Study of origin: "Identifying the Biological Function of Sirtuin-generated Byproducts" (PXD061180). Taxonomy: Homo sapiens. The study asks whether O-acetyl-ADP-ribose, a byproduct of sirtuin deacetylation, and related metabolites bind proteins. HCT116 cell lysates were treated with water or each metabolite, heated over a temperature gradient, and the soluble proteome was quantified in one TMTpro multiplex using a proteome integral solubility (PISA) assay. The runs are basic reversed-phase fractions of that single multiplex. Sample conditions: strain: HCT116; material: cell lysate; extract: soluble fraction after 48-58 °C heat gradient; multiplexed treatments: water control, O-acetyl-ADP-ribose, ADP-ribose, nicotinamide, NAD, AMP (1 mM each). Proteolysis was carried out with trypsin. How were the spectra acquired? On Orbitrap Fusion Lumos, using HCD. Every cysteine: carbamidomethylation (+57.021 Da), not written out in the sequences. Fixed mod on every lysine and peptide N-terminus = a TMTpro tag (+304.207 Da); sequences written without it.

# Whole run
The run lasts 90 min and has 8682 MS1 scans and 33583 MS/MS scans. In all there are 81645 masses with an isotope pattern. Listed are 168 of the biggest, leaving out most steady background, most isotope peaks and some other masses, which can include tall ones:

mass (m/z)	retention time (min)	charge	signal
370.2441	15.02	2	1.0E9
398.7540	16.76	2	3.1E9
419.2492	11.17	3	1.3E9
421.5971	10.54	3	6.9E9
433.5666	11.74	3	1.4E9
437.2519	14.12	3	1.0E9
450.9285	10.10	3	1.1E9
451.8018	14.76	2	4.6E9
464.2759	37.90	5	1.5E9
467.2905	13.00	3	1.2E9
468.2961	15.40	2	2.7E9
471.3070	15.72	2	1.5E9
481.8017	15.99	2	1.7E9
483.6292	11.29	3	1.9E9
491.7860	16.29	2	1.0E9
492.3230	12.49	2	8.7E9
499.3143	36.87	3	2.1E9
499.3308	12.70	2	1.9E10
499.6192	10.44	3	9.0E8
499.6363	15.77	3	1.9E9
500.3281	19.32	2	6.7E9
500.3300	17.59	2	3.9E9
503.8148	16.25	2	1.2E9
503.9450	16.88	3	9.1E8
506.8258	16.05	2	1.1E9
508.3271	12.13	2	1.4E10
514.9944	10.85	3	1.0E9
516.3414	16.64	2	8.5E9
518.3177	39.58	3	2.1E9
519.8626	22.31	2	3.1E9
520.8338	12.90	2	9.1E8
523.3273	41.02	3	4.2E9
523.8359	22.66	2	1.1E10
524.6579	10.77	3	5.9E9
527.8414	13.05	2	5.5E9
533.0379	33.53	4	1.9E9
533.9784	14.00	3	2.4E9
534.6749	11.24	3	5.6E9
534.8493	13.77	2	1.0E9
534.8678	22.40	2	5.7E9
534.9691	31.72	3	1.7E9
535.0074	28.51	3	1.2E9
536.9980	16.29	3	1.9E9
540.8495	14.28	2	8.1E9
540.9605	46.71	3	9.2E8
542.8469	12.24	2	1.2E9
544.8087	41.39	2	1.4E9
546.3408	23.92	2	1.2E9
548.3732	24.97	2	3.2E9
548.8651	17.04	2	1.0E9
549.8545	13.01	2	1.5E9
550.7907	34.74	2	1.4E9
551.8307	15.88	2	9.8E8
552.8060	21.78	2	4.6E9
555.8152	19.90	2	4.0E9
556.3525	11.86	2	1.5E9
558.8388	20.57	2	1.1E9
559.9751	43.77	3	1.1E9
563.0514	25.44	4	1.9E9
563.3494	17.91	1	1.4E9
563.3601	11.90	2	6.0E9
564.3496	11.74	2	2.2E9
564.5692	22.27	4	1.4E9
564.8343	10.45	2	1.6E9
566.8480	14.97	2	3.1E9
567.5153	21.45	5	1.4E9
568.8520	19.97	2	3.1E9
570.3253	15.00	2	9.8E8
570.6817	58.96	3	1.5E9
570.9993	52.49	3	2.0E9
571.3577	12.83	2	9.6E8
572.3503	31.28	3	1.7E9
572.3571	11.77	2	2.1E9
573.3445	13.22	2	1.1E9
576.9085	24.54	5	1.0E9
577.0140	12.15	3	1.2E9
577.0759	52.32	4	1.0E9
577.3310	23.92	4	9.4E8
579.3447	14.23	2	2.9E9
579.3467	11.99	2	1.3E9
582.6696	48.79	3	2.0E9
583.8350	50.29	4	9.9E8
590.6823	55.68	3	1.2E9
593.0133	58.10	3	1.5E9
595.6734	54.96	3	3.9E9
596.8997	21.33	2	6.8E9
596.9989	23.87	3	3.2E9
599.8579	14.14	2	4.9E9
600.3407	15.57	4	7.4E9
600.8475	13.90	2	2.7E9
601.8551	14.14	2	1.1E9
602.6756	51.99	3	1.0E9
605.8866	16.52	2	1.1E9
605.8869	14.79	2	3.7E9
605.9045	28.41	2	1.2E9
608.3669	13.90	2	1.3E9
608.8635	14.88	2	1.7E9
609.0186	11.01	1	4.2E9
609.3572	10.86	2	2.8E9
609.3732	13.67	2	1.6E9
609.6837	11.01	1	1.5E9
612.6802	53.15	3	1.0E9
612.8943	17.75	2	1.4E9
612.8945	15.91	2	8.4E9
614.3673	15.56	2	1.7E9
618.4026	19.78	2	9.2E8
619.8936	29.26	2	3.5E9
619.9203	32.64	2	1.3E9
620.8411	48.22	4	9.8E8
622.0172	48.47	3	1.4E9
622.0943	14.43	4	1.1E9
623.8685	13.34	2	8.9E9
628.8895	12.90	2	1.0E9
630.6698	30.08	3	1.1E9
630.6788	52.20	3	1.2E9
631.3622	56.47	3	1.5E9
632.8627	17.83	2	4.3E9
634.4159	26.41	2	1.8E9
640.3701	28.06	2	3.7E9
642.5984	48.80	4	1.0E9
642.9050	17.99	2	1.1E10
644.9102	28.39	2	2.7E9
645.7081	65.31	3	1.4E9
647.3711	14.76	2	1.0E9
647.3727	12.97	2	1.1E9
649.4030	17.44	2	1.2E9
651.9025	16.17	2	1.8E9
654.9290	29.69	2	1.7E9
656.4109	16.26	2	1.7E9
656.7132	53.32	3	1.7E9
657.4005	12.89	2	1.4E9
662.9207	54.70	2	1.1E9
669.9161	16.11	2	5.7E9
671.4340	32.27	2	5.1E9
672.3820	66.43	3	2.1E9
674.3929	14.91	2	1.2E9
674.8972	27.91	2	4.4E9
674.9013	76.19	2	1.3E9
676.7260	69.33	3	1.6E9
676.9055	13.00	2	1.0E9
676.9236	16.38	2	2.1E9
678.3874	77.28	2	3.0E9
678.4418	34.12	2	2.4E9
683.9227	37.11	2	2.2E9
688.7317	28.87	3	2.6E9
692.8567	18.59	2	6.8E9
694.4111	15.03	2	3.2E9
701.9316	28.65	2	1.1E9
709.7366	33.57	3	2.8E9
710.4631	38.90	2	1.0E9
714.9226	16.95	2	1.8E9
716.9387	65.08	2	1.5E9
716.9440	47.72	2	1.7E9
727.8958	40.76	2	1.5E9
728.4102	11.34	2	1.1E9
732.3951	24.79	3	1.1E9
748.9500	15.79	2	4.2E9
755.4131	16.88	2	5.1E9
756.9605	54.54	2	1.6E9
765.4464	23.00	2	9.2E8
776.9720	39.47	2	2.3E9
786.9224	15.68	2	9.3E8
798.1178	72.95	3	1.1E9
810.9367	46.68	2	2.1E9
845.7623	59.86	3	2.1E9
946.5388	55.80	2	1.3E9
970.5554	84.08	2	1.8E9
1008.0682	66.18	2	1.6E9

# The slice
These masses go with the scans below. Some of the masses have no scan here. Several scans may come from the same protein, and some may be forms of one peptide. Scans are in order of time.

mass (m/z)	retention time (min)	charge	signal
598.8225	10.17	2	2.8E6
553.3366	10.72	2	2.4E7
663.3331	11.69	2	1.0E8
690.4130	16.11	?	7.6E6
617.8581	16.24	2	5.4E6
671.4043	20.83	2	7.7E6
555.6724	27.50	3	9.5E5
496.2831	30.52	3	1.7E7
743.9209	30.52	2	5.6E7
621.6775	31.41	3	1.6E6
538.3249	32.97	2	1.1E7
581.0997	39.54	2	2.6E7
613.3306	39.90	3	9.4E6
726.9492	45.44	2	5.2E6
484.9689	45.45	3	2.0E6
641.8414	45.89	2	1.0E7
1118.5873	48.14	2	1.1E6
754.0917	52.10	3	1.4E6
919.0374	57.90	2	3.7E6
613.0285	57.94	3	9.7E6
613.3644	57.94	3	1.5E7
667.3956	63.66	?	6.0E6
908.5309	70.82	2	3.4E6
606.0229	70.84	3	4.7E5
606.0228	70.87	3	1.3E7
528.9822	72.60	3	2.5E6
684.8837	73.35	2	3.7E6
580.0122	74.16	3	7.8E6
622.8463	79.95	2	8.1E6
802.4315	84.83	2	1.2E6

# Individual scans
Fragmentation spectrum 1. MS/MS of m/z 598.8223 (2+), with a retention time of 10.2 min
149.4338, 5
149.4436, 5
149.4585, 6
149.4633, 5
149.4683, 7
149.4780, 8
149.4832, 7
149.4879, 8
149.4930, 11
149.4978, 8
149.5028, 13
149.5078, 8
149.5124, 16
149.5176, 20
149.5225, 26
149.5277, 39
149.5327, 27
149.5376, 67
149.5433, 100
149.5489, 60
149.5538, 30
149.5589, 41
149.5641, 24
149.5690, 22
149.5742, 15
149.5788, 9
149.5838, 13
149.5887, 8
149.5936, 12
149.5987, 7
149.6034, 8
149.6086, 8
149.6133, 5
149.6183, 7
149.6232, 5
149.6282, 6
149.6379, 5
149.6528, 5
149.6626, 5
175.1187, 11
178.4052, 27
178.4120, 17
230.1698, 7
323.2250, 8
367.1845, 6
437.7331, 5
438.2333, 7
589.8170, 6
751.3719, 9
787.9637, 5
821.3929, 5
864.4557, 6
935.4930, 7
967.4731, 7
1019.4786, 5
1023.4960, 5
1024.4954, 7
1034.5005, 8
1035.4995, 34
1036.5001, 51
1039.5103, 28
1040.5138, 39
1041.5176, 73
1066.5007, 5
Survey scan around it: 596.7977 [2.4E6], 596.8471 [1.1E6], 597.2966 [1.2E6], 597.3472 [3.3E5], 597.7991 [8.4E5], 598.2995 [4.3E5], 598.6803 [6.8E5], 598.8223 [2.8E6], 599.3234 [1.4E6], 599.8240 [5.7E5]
ID: ACQSLASR
Confidence: strong, 90%
Protein: General transcription factor 3C polypeptide 1 (GTF3C1, Q12789)
Identified fragments:
- y1, 175.1187
- p-H2O++, 589.8170
- b4, 751.3719
- y7, 821.3929
- b5, 864.4557
- b6, 935.4930

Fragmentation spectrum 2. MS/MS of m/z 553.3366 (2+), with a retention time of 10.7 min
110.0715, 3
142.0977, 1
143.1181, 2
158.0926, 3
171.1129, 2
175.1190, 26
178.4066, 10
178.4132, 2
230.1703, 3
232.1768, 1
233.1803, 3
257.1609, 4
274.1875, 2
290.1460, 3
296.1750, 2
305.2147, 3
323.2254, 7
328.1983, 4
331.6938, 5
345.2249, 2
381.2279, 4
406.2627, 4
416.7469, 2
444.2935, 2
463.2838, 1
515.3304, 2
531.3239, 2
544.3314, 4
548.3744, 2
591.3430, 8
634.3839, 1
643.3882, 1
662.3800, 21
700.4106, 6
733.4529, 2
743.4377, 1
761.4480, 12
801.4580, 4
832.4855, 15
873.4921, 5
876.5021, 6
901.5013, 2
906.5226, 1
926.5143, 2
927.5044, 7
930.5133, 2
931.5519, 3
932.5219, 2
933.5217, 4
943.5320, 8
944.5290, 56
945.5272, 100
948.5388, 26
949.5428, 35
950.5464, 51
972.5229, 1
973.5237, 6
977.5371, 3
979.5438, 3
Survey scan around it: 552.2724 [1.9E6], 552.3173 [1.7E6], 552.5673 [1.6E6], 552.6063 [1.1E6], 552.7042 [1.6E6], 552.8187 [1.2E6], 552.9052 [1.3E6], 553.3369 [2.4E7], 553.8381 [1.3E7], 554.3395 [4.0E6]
ID: TGQAVAVR
Confidence: very strong, 99%
Protein: C-terminal-binding protein 2 (CTBP2, P56545)
Identified fragments:
- y1-NH3, 158.0926
- y1, 175.1190
- y2-NH3, 257.1609
- y2, 274.1875
- tag ion, 305.2147
- y3-NH3, 328.1983
- y3, 345.2249
- b1, 406.2627
- y4, 444.2935
- b2, 463.2838
- y5, 515.3304
- p-H2O++, 544.3314
- b3, 591.3430
- a4, 634.3839
- y6, 643.3882
- b4, 662.3800
- y7, 700.4106
- a5, 733.4529
- b5-H2O, 743.4377
- b5, 761.4480
- b6, 832.4855
- b7, 931.5519

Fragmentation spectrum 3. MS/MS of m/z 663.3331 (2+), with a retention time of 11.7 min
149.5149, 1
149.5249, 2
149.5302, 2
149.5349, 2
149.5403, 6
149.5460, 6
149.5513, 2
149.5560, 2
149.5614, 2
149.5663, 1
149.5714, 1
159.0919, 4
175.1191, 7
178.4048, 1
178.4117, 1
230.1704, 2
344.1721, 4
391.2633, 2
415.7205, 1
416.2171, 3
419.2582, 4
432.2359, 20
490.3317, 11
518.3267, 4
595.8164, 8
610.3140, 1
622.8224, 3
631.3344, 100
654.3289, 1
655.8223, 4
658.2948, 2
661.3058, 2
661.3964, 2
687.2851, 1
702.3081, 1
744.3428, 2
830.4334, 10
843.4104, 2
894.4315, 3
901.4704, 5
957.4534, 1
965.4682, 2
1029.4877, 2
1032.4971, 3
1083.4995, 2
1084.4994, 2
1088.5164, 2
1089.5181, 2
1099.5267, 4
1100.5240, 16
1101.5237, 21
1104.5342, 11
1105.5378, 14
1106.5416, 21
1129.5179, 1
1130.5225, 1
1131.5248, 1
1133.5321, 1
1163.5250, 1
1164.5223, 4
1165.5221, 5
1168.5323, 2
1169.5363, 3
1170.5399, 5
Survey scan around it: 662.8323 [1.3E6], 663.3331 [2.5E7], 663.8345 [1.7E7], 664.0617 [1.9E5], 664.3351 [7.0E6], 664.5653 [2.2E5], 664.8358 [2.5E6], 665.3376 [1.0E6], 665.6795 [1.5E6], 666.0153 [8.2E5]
ID: NVM[+15.9949]NDAWR
Confidence: very strong, 99%
Protein: Insulin-degrading enzyme (IDE, P14735)
Identified fragments:
- imm W, 159.0919
- y1, 175.1191
- y2-NH3, 344.1721
- a1, 391.2633
- b1, 419.2582
- y3, 432.2359
- a2, 490.3317
- b2, 518.3267
- p-CH4SO++, 631.3344
- p-H2O++, 654.3289
- y5, 661.3058
- y6-CH4SO, 744.3428
- b5-CH4SO, 830.4334
- y7-CH4SO, 843.4104
- b5, 894.4315
- b6-CH4SO, 901.4704
- b6, 965.4682
- b7-H2O, 1133.5321

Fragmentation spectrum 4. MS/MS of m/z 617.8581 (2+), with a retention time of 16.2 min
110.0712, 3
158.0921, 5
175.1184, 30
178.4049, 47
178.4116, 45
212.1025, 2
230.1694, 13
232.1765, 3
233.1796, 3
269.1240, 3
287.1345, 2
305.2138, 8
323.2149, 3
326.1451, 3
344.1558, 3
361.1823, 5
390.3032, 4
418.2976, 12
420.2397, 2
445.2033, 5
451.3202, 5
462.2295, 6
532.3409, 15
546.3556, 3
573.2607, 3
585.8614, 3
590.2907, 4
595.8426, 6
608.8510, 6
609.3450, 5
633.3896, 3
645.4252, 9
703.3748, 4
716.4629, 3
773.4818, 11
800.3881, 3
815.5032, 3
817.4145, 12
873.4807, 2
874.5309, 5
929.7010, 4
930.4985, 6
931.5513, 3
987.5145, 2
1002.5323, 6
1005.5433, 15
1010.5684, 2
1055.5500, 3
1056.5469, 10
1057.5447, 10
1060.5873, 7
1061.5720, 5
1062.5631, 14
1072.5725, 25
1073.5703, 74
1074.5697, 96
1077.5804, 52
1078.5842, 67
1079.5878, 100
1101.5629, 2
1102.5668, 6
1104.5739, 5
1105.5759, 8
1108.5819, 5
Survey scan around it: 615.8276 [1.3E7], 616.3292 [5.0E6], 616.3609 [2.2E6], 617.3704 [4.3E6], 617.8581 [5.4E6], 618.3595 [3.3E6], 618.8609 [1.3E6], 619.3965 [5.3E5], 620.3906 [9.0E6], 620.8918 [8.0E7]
ID: LNLQTGER
Confidence: very strong, 99%
Protein: Nucleotide exchange factor SIL1 (SIL1, Q9H173)
Identified fragments:
- y1-NH3, 158.0921
- y1, 175.1184
- y2-NH3, 287.1345
- tag ion, 305.2138
- y3-NH3, 344.1558
- y3, 361.1823
- a1, 390.3032
- b1, 418.2976
- y4-NH3, 445.2033
- y4, 462.2295
- b2, 532.3409
- y5-NH3, 573.2607
- y5, 590.2907
- p-H2O++, 608.8510
- p-NH3++, 609.3450
- b3, 645.4252
- y6, 703.3748
- b4, 773.4818
- y7-NH3, 800.3881
- y7, 817.4145
- b5, 874.5309
- b6, 931.5513
- b7, 1060.5873

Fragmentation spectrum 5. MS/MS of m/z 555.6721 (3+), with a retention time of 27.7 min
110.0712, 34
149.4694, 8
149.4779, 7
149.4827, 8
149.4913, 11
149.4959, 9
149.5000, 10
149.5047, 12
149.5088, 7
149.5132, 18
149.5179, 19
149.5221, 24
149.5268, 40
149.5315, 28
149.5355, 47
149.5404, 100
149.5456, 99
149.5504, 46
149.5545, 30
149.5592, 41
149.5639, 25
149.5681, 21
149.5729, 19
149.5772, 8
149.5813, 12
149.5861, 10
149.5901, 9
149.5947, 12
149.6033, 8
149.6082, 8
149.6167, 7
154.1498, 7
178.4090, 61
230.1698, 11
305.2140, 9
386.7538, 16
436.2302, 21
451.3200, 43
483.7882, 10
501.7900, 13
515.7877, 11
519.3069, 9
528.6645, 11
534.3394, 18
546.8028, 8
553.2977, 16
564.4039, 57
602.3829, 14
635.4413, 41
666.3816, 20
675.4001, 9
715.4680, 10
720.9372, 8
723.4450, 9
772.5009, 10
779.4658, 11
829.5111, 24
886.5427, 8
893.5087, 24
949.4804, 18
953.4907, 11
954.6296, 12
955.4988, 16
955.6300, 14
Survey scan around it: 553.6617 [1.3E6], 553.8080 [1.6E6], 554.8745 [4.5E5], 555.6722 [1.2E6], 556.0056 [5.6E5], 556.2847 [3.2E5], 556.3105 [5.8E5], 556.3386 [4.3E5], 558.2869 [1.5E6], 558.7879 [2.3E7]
ID: TM[+15.9949]LINHALK
Confidence: very strong, 99%
Protein: Origin recognition complex subunit 4 (ORC4, O43929)
Identified fragments:
- imm H, 110.0712
- tag ion, 305.2140
- y4++, 386.7538
- internal-INHA, 436.2302
- y1, 451.3200
- b6++, 515.7877
- p-CH4SO+++, 534.3394
- b2, 553.2977
- y2, 564.4039
- b3-CH4SO, 602.3829
- y3, 635.4413
- b3, 666.3816
- b4-CH4SO, 715.4680
- y4, 772.5009
- b4, 779.4658
- b5-CH4SO, 829.5111
- y5, 886.5427
- b5, 893.5087

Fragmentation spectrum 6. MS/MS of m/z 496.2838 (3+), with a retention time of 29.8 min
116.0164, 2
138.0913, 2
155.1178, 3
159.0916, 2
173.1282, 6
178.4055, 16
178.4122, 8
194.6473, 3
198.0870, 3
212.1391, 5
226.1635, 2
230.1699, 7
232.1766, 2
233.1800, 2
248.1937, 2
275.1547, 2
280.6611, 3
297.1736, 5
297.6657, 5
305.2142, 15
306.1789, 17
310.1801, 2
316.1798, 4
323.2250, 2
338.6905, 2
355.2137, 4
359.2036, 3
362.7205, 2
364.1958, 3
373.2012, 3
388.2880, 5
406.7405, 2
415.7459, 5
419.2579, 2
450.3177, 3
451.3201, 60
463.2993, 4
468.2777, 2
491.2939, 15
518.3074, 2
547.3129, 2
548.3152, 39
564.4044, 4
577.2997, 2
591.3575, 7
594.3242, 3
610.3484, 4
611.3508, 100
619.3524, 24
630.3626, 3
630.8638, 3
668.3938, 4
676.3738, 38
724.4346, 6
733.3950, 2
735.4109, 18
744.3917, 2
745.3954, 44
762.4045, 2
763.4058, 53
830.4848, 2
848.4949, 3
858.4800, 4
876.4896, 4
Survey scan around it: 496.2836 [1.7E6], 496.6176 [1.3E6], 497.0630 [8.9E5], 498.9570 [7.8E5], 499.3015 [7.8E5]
ID: WGAGSICK
Confidence: very strong, 99%
Protein: Plasma alpha-L-fucosidase (FUCA2, Q9BTY2)
Identified fragments:
- imm W, 159.0916
- y1++, 226.1635
- y2-NH3++, 297.6657
- tag ion, 305.2142
- y2++, 306.1789
- y3++, 362.7205
- y1, 451.3201
- a1, 463.2993
- b1, 491.2939
- b2, 548.3152
- a3, 591.3575
- y2-NH3, 594.3242
- y2, 611.3508
- b3, 619.3524
- b4, 676.3738
- y3, 724.4346
- a5, 735.4109
- b5-H2O, 745.3954
- b5, 763.4058
- a6, 848.4949
- b6-H2O, 858.4800
- b6, 876.4896

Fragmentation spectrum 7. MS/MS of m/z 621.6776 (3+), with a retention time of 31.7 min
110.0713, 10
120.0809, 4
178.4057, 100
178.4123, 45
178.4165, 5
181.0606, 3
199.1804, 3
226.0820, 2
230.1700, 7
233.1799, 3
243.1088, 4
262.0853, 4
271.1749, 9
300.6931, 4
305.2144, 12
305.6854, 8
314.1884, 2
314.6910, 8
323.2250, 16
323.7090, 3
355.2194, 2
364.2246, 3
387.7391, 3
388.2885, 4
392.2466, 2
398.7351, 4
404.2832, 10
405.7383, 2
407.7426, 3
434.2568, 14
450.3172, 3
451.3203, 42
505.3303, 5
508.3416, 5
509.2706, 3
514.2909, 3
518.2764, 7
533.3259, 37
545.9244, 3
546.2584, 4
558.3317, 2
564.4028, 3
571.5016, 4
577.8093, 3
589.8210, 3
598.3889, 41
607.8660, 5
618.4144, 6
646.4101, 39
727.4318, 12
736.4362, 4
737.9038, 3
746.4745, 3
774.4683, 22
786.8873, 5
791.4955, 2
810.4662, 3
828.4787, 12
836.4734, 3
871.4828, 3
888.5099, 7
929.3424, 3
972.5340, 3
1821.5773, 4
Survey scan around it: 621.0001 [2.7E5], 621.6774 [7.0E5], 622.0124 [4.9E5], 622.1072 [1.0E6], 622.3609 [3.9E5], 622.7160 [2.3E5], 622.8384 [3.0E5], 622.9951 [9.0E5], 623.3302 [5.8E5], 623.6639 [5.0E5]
ID: EVIQNM[+15.9949]TEFK
Confidence: very strong, 99%
Protein: Insulin-degrading enzyme (IDE, P14735)
Identified fragments:
- imm F, 120.0809
- internal-QN, 243.1088
- internal-NM[+15.9949], 262.0853
- tag ion, 305.2144
- y4-H2O++, 405.7383
- b1, 434.2568
- y1, 451.3203
- a2, 505.3303
- b2, 533.3259
- y2, 598.3889
- a3, 618.4144
- b3, 646.4101
- y3, 727.4318
- a4, 746.4745
- b4, 774.4683
- y4-H2O, 810.4662
- y4, 828.4787
- b5-NH3, 871.4828
- b5, 888.5099

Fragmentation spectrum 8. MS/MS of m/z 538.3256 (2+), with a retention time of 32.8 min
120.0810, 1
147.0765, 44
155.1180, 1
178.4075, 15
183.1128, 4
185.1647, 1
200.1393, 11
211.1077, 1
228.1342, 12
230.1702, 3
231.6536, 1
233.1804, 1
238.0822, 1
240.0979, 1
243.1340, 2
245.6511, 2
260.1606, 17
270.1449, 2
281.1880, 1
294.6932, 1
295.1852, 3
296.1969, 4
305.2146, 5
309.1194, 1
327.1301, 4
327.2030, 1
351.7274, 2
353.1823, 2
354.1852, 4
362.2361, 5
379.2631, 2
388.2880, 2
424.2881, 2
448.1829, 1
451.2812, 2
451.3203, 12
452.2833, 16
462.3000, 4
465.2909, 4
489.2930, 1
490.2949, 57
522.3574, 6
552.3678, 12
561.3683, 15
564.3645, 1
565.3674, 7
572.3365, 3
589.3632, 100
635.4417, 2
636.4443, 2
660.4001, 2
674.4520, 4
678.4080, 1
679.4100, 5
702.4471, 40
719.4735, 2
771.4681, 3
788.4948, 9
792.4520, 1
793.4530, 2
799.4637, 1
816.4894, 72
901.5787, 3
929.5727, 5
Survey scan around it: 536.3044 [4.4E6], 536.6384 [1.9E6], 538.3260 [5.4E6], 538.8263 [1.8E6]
ID: GQVLNIQ
Confidence: very strong, 99%
Protein: Lupus La protein (SSB, P05455)
Identified fragments:
- y1, 147.0765
- internal-QV-CO, 200.1393
- internal-QV, 228.1342
- y2-NH3, 243.1340
- y2, 260.1606
- tag ion, 305.2146
- internal-VLN, 327.2030
- b1, 362.2361
- a2, 462.3000
- b2, 490.2949
- a3, 561.3683
- b3-NH3, 572.3365
- b3, 589.3632
- a4, 674.4520
- b4, 702.4471
- a5, 788.4948
- b5-NH3, 799.4637
- b5, 816.4894
- a6, 901.5787
- b6, 929.5727

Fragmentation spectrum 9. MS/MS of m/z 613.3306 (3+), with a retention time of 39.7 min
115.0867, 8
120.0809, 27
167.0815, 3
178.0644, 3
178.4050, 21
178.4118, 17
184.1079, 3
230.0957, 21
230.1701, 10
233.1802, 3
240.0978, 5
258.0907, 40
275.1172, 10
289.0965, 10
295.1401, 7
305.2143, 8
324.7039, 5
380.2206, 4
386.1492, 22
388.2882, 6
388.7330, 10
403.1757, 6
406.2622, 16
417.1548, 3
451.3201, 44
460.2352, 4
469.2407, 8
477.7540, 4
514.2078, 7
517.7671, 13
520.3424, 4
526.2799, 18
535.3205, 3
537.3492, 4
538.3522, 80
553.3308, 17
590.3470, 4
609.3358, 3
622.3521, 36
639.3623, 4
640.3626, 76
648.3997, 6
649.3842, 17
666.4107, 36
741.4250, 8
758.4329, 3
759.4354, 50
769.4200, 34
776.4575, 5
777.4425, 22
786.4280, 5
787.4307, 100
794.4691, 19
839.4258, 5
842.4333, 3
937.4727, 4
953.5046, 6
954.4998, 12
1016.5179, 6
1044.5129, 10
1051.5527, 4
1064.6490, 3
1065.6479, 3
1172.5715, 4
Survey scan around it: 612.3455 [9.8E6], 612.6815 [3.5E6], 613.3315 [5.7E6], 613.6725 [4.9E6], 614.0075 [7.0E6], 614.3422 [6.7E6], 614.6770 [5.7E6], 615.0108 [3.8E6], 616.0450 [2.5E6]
ID: TFSFPCQQSK
Confidence: very strong, 99%
Protein: Hexokinase-1 (HK1, P19367)
Identified fragments:
- imm F, 120.0809
- internal-PC-CO, 230.0957
- internal-PC, 258.0907
- internal-CQ, 289.0965
- tag ion, 305.2143
- y3-H2O++, 324.7039
- internal-PCQ, 386.1492
- y4-H2O++, 388.7330
- b1, 406.2622
- internal-CQQ, 417.1548
- y1, 451.3201
- y5-NH3++, 469.2407
- y5++, 477.7540
- internal-PCQQ, 514.2078
- y6-NH3++, 517.7671
- y2-H2O, 520.3424
- y6++, 526.2799
- b2-H2O, 535.3205
- y2, 538.3522
- b2, 553.3308
- b3-H2O, 622.3521
- b3, 640.3626
- y3-H2O, 648.3997
- y3-NH3, 649.3842
- y3, 666.4107
- a4, 759.4354
- b4-H2O, 769.4200
- y4-H2O, 776.4575
- y4-NH3, 777.4425
- b4, 787.4307
- y4, 794.4691
- y5-NH3, 937.4727
- y5, 954.4998
- a6, 1016.5179
- b6, 1044.5129
- y6, 1051.5527
- b7, 1172.5715

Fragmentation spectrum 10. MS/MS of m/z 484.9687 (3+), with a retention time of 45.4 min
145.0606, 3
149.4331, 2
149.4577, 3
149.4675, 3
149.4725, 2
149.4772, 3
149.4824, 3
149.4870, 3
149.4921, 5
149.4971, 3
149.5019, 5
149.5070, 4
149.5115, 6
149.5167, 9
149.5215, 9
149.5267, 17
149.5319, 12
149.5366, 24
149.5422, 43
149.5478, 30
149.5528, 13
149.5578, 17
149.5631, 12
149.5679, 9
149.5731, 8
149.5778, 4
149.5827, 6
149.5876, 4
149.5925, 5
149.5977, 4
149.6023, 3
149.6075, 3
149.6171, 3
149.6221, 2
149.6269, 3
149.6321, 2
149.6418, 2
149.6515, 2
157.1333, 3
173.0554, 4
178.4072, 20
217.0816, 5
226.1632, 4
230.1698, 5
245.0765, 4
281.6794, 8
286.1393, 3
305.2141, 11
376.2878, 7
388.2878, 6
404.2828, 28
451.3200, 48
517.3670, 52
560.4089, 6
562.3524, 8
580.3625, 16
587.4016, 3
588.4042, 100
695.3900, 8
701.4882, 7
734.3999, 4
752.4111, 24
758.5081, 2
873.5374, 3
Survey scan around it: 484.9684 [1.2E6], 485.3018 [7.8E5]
ID: VLAIGDEK
Confidence: very strong, 99%
Protein: General transcription factor 3C polypeptide 1 (GTF3C1, Q12789)
Identified fragments:
- internal-GD-CO, 145.0606
- internal-GD, 173.0554
- internal-DE-CO, 217.0816
- y1++, 226.1632
- internal-DE, 245.0765
- y2-H2O++, 281.6794
- internal-IGD, 286.1393
- tag ion, 305.2141
- a1, 376.2878
- b1, 404.2828
- y1, 451.3200
- b2, 517.3670
- a3, 560.4089
- y2-H2O, 562.3524
- y2, 580.3625
- b3, 588.4042
- y3, 695.3900
- b4, 701.4882
- y4-H2O, 734.3999
- y4, 752.4111
- b5, 758.5081
- b6, 873.5374

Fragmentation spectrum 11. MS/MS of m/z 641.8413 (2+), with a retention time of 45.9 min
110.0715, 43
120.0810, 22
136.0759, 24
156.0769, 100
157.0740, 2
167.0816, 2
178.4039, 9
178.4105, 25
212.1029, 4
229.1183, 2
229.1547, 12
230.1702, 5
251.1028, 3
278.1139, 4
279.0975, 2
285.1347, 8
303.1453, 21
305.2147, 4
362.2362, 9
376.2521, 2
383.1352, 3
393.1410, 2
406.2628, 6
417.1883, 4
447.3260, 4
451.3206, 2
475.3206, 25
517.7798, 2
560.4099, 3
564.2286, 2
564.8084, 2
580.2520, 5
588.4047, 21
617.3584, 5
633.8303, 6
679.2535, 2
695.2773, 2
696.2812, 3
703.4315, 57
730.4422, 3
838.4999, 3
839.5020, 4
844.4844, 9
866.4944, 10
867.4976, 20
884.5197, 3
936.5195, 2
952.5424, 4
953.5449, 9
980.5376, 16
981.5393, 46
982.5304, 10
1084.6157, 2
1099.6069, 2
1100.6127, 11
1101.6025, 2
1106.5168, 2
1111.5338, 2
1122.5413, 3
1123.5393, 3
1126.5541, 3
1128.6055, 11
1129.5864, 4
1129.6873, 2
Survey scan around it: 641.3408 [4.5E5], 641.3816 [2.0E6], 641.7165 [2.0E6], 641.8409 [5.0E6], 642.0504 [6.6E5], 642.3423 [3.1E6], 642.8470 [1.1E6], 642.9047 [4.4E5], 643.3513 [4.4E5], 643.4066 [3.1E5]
ID: GLIDYNFH
Confidence: very strong, 99%
Protein: Ras-related GTP-binding protein D (RRAGD, Q9NQL2) (or a close relative)
Identified fragments:
- imm H, 110.0715
- imm F, 120.0810
- imm Y, 136.0759
- y1, 156.0769
- internal-ID, 229.1183
- internal-DY-CO, 251.1028
- internal-YN, 278.1139
- internal-DY, 279.0975
- y2-H2O, 285.1347
- y2, 303.1453
- tag ion, 305.2147
- b1, 362.2362
- internal-DYN, 393.1410
- y3, 417.1883
- a2, 447.3260
- b2, 475.3206
- a3, 560.4099
- y4, 580.2520
- b3, 588.4047
- y5, 695.2773
- b4, 703.4315
- a5, 838.4999
- b5, 866.4944
- a6, 952.5424
- b6, 980.5376

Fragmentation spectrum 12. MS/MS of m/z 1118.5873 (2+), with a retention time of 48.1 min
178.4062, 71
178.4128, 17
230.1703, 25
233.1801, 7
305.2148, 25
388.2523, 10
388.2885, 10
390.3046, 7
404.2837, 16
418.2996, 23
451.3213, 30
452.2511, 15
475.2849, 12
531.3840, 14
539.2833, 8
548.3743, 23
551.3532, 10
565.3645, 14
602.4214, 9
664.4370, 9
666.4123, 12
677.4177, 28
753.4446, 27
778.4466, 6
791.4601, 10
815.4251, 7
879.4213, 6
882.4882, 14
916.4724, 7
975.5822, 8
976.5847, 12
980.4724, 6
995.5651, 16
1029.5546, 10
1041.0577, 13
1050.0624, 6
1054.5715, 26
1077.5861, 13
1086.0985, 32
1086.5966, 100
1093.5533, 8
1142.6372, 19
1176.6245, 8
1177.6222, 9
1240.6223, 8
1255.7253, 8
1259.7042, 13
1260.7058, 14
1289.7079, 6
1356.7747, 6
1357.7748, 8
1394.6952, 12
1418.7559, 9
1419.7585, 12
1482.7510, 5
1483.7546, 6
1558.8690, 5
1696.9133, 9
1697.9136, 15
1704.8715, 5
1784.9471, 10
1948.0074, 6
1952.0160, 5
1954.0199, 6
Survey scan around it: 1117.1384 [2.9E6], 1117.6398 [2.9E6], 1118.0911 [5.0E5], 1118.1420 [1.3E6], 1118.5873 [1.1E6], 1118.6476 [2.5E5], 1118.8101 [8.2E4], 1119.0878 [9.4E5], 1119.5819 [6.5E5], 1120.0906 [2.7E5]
ID: M[+15.9949]SPNETLFLESTNK at M+1
Confidence: strong, 90%
Protein: Ras-related GTP-binding protein D (RRAGD, Q9NQL2) (or a close relative)
Identified fragments:
- tag ion, 305.2148
- y1, 451.3213
- b1, 452.2511
- b2-CH4SO, 475.2849
- b2, 539.2833
- y2, 565.3645
- y3, 666.4123
- y4, 753.4446
- b5-CH4SO, 815.4251
- b5, 879.4213
- y5, 882.4882
- b6-CH4SO, 916.4724
- b6, 980.4724
- y6, 995.5651
- b7-CH4SO, 1029.5546
- p-CH4SO++, 1086.0985
- p-CH4SO++ M+1, 1086.5966
- b7, 1093.5533
- y7, 1142.6372
- b8-CH4SO, 1176.6245
- b8-CH4SO M+1, 1177.6222
- b8, 1240.6223
- y8, 1255.7253
- b9-CH4SO, 1289.7079
- y9, 1356.7747
- y9 M+1, 1357.7748
- b10-CH4SO, 1418.7559
- b10-CH4SO M+1, 1419.7585
- b10, 1482.7510
- b10 M+1, 1483.7546
- y12, 1696.9133
- y12 M+1, 1697.9136

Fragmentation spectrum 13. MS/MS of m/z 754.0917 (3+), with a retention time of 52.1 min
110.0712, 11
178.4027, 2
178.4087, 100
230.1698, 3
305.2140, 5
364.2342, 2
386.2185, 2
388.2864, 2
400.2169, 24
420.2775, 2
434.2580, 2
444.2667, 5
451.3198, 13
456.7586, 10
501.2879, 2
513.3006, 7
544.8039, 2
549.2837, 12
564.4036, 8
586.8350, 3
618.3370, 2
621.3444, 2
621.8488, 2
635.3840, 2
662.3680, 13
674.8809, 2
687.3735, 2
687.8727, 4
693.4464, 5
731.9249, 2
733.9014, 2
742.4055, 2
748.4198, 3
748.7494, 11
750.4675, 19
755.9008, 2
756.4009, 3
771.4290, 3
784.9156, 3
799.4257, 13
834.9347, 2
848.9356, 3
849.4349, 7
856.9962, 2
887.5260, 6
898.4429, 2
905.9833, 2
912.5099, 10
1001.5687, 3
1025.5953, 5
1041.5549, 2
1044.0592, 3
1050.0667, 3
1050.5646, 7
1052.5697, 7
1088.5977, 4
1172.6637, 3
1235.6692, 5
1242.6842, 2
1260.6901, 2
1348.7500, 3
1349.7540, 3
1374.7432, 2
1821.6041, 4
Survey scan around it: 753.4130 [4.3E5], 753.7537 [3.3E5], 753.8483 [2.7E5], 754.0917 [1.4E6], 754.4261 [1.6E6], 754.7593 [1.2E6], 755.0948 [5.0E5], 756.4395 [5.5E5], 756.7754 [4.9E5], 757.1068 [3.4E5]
ID: EDLHILFSNHGEIK
Confidence: very strong, 99%
Protein: Lupus La protein (SSB, P05455)
Identified fragments:
- imm H, 110.0712
- tag ion, 305.2140
- internal-LHI, 364.2342
- b4++, 400.2169
- b1, 434.2580
- y5++, 444.2667
- y1, 451.3198
- b5++, 456.7586
- y6++, 501.2879
- b6++, 513.3006
- y7++, 544.8039
- b2, 549.2837
- y2, 564.4036
- b7++, 586.8350
- y8++, 618.3370
- b8-H2O++, 621.3444
- b8-H2O++ M+1, 621.8488
- b3, 662.3680
- y9++, 674.8809
- b9++, 687.3735
- y3, 693.4464
- p-NH3+++, 748.4198
- y4, 750.4675
- b10++, 755.9008
- a4, 771.4290
- b4, 799.4257
- b12++, 848.9356
- y5, 887.5260
- b5, 912.5099
- y6, 1001.5687
- b6, 1025.5953
- y7, 1088.5977
- b7, 1172.6637
- y8, 1235.6692
- y9, 1348.7500
- y9 M+1, 1349.7540

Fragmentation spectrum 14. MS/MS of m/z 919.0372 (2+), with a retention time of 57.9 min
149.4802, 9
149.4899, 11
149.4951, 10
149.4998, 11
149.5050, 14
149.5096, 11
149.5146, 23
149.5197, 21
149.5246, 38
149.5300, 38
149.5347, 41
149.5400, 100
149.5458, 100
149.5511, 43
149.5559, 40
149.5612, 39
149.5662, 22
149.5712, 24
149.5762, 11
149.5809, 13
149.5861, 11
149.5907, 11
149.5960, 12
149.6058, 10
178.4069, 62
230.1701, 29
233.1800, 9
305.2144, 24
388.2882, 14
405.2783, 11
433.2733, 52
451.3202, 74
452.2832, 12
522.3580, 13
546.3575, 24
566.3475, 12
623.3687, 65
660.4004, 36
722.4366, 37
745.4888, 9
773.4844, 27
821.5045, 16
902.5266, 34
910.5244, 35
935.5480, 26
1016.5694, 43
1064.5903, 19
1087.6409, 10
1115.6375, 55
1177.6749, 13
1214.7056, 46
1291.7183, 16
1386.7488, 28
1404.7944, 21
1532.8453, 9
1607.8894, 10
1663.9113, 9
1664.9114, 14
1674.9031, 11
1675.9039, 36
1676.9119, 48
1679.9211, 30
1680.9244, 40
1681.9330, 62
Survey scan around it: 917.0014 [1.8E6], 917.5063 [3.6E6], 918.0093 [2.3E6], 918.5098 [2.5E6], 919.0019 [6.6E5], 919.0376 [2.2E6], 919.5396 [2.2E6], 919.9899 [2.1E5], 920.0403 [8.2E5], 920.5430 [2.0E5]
ID: QLNLENVVGDK
Confidence: very strong, 99%
Protein: Origin recognition complex subunit 4 (ORC4, O43929)
Identified fragments:
- tag ion, 305.2144
- a1, 405.2783
- b1, 433.2733
- y1, 451.3202
- b2, 546.3575
- y2, 566.3475
- y3, 623.3687
- b3, 660.4004
- y4, 722.4366
- a4, 745.4888
- b4, 773.4844
- y5, 821.5045
- b5, 902.5266
- p-NH3++, 910.5244
- y6, 935.5480
- b6, 1016.5694
- y7, 1064.5903
- a7, 1087.6409
- b7, 1115.6375
- y8, 1177.6749
- b8, 1214.7056
- y9, 1291.7183
- b10, 1386.7488
- y10, 1404.7944

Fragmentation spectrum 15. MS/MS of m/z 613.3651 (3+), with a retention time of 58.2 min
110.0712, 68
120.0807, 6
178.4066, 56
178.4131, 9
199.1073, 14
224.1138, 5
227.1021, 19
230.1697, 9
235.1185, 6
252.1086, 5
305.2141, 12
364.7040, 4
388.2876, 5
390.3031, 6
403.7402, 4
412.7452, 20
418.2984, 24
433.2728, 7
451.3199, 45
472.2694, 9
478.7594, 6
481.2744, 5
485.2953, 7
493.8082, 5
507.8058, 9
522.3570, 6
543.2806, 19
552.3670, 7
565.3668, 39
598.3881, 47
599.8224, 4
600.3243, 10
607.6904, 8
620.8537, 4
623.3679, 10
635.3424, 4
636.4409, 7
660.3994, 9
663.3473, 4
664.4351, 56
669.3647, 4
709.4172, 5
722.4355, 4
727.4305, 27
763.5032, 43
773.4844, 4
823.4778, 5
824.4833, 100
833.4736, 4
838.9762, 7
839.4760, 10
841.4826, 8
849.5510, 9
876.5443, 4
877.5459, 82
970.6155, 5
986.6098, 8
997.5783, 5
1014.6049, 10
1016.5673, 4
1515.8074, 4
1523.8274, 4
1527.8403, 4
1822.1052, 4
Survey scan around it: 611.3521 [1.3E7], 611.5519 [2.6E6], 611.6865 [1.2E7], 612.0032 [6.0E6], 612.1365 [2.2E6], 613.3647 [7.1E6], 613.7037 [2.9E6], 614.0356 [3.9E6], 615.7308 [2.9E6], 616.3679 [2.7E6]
ID: QLNLENVVGDK at M+1
Confidence: moderate, 65%
Lower-ranked matches: anything else - very weak, 35%
Protein: Origin recognition complex subunit 4 (ORC4, O43929), if the peptide is right
Identified fragments:
- tag ion, 305.2141
- b1, 433.2728
- y1, 451.3199
- y3, 623.3679
- b3, 660.3994
- y4, 722.4355
- b4, 773.4844
- b6, 1016.5673

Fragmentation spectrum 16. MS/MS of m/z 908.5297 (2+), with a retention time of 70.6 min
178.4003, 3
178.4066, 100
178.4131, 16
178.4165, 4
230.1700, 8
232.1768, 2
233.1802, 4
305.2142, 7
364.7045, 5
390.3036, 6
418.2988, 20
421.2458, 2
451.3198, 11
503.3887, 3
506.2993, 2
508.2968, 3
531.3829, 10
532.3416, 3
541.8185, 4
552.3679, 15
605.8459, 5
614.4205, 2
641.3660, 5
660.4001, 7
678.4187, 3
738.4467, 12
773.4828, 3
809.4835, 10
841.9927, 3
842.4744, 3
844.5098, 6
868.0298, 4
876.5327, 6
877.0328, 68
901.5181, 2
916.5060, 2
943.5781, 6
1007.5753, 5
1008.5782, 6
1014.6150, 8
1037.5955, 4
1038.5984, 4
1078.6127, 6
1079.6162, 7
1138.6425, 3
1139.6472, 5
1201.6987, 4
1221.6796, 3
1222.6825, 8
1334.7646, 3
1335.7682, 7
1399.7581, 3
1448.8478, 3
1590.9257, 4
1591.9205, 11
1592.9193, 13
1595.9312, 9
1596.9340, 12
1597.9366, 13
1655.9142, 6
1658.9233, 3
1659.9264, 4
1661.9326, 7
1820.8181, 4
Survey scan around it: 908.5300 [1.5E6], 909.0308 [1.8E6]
ID: LLM[+15.9949]TEVAWTK
Confidence: very strong, 99%
Protein: Insulin-degrading enzyme (IDE, P14735)
Identified fragments:
- tag ion, 305.2142
- a1, 390.3036
- b1, 418.2988
- y1, 451.3198
- a2, 503.3887
- b2, 531.3829
- y2, 552.3679
- b3-CH4SO, 614.4205
- b3, 678.4187
- y3, 738.4467
- y4, 809.4835
- b5-CH4SO, 844.5098
- p-CH4SO++, 876.5327
- b6-CH4SO, 943.5781
- b6, 1007.5753
- b6 M+1, 1008.5782
- b7-CH4SO, 1014.6150
- y6, 1037.5955
- y6 M+1, 1038.5984
- b7, 1078.6127
- b7 M+1, 1079.6162
- y7, 1138.6425
- y8-CH4SO, 1221.6796
- y9-CH4SO, 1334.7646

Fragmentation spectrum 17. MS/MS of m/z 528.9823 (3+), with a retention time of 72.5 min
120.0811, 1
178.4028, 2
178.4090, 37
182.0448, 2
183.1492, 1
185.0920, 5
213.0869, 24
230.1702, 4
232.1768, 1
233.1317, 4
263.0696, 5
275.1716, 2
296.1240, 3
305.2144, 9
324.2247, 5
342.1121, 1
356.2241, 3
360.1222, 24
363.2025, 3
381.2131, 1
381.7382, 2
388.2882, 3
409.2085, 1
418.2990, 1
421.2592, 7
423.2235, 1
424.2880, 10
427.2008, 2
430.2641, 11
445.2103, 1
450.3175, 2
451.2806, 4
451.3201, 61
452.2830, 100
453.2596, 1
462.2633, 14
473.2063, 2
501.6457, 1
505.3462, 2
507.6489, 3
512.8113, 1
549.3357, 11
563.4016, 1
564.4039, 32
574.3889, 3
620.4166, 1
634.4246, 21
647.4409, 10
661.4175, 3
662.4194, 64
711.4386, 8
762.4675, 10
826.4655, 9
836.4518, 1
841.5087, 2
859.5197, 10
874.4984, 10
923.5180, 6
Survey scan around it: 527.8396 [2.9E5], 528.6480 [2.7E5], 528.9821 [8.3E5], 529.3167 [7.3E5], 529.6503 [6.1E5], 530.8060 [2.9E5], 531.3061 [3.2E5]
ID: FPLPDM[+15.9949]LK
Confidence: very strong, 99%
Protein: Ubiquitin carboxyl-terminal hydrolase 28 (USP28, Q96RU2)
Identified fragments:
- imm F, 120.0811
- internal-PD-CO, 185.0920
- internal-PD, 213.0869
- internal-DM[+15.9949], 263.0696
- tag ion, 305.2144
- y3-CH4SO++, 324.2247
- y3++, 356.2241
- internal-PDM[+15.9949], 360.1222
- internal-PLPD, 423.2235
- a1, 424.2880
- y5-CH4SO++, 430.2641
- y1, 451.3201
- b1, 452.2830
- y5-H2O++, 453.2596
- y5++, 462.2633
- internal-LPDM[+15.9949], 473.2063
- p-CH4SO+++, 507.6489
- b2, 549.3357
- y2, 564.4039
- a3, 634.4246
- y3-CH4SO, 647.4409
- b3, 662.4194
- y3, 711.4386
- y4-CH4SO, 762.4675
- y4, 826.4655
- y5-CH4SO, 859.5197
- b5, 874.4984
- y5, 923.5180

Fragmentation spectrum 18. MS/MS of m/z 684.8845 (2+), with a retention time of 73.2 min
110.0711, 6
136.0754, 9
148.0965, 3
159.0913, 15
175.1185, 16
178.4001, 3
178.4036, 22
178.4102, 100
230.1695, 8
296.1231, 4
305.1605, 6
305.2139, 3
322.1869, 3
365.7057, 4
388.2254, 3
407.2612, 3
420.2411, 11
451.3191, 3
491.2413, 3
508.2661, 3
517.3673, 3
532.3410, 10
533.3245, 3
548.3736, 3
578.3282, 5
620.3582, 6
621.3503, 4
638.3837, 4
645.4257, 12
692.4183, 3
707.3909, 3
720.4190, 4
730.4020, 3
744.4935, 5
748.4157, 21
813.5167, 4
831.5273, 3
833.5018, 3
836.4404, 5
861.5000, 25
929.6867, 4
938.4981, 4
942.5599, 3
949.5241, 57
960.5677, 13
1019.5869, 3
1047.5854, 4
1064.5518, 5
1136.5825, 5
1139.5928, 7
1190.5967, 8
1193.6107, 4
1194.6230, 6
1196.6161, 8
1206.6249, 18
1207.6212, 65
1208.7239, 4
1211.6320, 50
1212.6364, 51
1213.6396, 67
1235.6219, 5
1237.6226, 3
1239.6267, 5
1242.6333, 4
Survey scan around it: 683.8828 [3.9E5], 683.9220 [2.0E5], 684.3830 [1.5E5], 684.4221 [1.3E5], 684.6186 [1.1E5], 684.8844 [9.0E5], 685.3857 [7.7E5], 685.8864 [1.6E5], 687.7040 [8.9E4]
ID: DLSQLWFR
Confidence: very strong, 99%
Protein: Cytoplasmic FMR1-interacting protein 1 (CYFIP1, Q7L576) (or a close relative)
Identified fragments:
- imm W, 159.0913
- y1, 175.1185
- y2-NH3, 305.1605
- tag ion, 305.2139
- y2, 322.1869
- b1, 420.2411
- y3-NH3, 491.2413
- y3, 508.2661
- b2, 533.3245
- b3, 620.3582
- y4, 621.3503
- a4, 720.4190
- b4-H2O, 730.4020
- b4, 748.4157
- a5, 833.5018
- y6, 836.4404
- b5, 861.5000
- y7, 949.5241
- a6, 1019.5869
- b6, 1047.5854

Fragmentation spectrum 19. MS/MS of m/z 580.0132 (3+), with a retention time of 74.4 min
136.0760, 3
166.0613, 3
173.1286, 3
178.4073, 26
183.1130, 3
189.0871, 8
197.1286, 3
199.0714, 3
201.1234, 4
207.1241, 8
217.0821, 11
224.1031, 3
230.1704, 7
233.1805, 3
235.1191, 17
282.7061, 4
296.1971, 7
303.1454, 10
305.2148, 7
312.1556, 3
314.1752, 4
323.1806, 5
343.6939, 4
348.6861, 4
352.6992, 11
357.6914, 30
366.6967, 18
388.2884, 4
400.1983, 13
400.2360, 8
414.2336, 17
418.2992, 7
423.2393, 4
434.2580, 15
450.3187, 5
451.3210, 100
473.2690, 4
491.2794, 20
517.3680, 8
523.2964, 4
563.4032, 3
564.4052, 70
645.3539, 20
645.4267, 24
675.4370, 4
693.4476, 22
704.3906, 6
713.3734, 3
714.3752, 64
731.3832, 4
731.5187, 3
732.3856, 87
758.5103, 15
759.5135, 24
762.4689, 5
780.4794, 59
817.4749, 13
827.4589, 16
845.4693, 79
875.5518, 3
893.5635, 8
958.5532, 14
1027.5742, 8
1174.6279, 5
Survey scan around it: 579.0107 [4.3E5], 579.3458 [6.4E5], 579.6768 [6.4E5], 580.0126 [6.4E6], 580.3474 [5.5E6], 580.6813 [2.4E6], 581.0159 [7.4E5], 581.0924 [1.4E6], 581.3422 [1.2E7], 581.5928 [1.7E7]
ID: EGPGSLLSELK
Confidence: very strong, 99%
Protein: Insulin-degrading enzyme (IDE, P14735)
Identified fragments:
- internal-SL-CO, 173.1286
- internal-SL-H2O, 183.1130
- internal-SE-CO, 189.0871
- internal-SE-H2O, 199.0714
- internal-SL, 201.1234
- internal-SE, 217.0821
- y2++, 282.7061
- tag ion, 305.2148
- b1, 434.2580
- y1, 451.3210
- b2-H2O, 473.2690
- b2, 491.2794
- y2, 564.4052
- b4, 645.3539
- y3-H2O, 675.4370
- y3, 693.4476
- a5, 704.3906
- b5-H2O, 714.3752
- b5, 732.3856
- y4-H2O, 762.4689
- y4, 780.4794
- a6, 817.4749
- b6-H2O, 827.4589
- b6, 845.4693
- y5-H2O, 875.5518
- y5, 893.5635
- b7, 958.5532
- b8-H2O, 1027.5742
- b9, 1174.6279

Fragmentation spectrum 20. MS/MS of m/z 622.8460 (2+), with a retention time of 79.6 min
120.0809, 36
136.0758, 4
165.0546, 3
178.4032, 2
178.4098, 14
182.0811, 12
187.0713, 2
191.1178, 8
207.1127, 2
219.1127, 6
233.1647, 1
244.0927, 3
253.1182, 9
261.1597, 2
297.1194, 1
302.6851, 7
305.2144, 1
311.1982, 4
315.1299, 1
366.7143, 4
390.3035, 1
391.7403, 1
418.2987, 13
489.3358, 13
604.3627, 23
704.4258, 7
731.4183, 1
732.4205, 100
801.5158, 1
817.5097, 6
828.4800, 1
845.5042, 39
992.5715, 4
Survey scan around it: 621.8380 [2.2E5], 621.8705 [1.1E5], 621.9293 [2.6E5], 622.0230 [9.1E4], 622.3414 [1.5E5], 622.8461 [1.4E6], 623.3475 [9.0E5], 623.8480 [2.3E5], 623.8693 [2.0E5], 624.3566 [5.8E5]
ID: LADQIFAY
Confidence: very strong, 99%
Protein: Cytoplasmic FMR1-interacting protein 1 (CYFIP1, Q7L576) (or a close relative)
Identified fragments:
- imm F, 120.0809
- imm Y, 136.0758
- y1, 182.0811
- internal-AD, 187.0713
- internal-FA-CO, 191.1178
- internal-FA, 219.1127
- internal-IF-CO, 233.1647
- internal-DQ, 244.0927
- y2, 253.1182
- internal-IF, 261.1597
- tag ion, 305.2144
- internal-ADQ, 315.1299
- a1, 390.3035
- b1, 418.2987
- b2, 489.3358
- b3, 604.3627
- a4, 704.4258
- b4, 732.4205
- a5, 817.5097
- b5-NH3, 828.4800
- b5, 845.5042
- b6, 992.5715

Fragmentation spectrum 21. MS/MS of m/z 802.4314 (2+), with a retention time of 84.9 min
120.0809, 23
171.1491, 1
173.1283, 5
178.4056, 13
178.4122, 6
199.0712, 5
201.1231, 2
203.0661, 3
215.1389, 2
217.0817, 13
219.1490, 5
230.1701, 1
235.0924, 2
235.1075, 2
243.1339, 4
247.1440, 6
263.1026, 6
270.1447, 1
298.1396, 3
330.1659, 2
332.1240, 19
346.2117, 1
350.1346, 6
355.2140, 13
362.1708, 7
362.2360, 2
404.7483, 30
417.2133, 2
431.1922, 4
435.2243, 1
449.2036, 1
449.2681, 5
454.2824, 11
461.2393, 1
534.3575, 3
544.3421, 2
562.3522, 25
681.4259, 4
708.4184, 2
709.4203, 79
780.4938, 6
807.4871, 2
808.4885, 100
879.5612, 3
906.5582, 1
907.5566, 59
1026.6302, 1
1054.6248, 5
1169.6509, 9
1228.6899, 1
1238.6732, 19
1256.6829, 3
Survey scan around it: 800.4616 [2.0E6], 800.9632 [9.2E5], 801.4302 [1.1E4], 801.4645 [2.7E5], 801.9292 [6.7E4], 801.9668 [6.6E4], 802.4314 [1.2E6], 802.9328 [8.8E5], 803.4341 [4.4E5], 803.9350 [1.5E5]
ID: GSIFVVFDSIES
Confidence: very strong, 99%
Protein: Lupus La protein (SSB, P05455)
Identified fragments:
- imm F, 120.0809
- internal-SI-CO, 173.1283
- internal-SI, 201.1231
- internal-DS, 203.0661
- internal-IE-CO, 215.1389
- y2-H2O, 217.0817
- internal-FV-CO, 219.1490
- y2, 235.0924
- internal-FD-CO, 235.1075
- internal-IE, 243.1339
- internal-FV, 247.1440
- internal-FD, 263.1026
- y3-H2O, 330.1659
- internal-FDS-H2O, 332.1240
- internal-FVV, 346.2117
- internal-FDS, 350.1346
- internal-VFD, 362.1708
- b1, 362.2360
- internal-VFDS, 449.2036
- b2, 449.2681
- internal-VVFD, 461.2393
- a3, 534.3575
- b3-H2O, 544.3421
- b3, 562.3522
- a4, 681.4259
- b4, 709.4203
- a5, 780.4938
- b5, 808.4885
- a6, 879.5612
- b6, 907.5566
- a7, 1026.6302
- b7, 1054.6248
- b8, 1169.6509
- a9, 1228.6899
- b9-H2O, 1238.6732
- b9, 1256.6829

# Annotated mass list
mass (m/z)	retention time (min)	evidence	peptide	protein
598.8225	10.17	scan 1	ACQSLASR	GTF3C1
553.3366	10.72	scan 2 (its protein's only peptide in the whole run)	TGQAVAVR	CTBP2 (rests on one peptide)
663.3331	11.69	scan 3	NVM[+15.9949]NDAWR	IDE
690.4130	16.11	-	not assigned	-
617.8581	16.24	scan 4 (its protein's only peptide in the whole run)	LNLQTGER	SIL1 (rests on one peptide)
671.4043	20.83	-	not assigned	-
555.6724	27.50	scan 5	TM[+15.9949]LINHALK	ORC4
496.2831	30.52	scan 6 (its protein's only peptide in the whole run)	WGAGSICK	FUCA2 (rests on one peptide)
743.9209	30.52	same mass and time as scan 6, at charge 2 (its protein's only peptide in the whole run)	WGAGSICK	FUCA2 (rests on one peptide)
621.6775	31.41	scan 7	EVIQNM[+15.9949]TEFK	IDE
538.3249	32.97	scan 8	GQVLNIQ	SSB
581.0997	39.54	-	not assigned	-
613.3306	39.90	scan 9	TFSFPCQQSK	HK1
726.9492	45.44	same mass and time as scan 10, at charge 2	VLAIGDEK	GTF3C1
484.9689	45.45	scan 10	VLAIGDEK	GTF3C1
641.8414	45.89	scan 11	GLIDYNFH	RRAGD (or a close relative)
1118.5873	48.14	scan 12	M[+15.9949]SPNETLFLESTNK at M+1	RRAGD (or a close relative)
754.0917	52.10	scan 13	EDLHILFSNHGEIK	SSB
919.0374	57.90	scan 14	QLNLENVVGDK	ORC4
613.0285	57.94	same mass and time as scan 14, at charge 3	QLNLENVVGDK	ORC4
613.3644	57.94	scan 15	QLNLENVVGDK at M+1 (uncertain)	ORC4, if the peptide is right
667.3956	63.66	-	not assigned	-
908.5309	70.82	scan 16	LLM[+15.9949]TEVAWTK	IDE
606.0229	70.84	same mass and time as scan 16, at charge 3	LLM[+15.9949]TEVAWTK	IDE
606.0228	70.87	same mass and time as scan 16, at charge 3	LLM[+15.9949]TEVAWTK	IDE
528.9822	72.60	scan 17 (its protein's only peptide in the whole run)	FPLPDM[+15.9949]LK	USP28 (rests on one peptide)
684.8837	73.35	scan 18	DLSQLWFR	CYFIP1 (or a close relative)
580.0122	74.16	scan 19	EGPGSLLSELK	IDE
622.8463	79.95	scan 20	LADQIFAY	CYFIP1 (or a close relative)
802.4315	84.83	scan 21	GSIFVVFDSIES	SSB

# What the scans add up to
- Scans 1 and 10: 2 peptides of General transcription factor 3C polypeptide 1 (GTF3C1, Q12789). These scans cover residues 543-550 and 1402-1409 of its 2109 residues.
- Scans 3, 7, 16 and 19: 4 peptides of Insulin-degrading enzyme (IDE, P14735). These scans cover residues 193-200, 341-351, 688-697 and 990-999 of its 1019 residues.
- Scans 5 and 14: 2 peptides of Origin recognition complex subunit 4 (ORC4, O43929). These scans cover residues 74-82 and 117-127 of its 436 residues. Scan 15 may belong here too.
- Scans 8, 13 and 21: 3 peptides of Lupus La protein (SSB, P05455). These scans cover residues 135-141, 152-163 and 247-260 of its 408 residues.
- Scans 11 and 12: 2 peptides of Ras-related GTP-binding protein D (RRAGD, Q9NQL2). These scans cover residues 86-99 and 351-358 of its 400 residues. Each could also come from a close relative.
- Scans 18 and 20: 2 peptides of Cytoplasmic FMR1-interacting protein 1 (CYFIP1, Q7L576). These scans cover residues 617-624 and 706-713 of its 1253 residues. Each could also come from a close relative.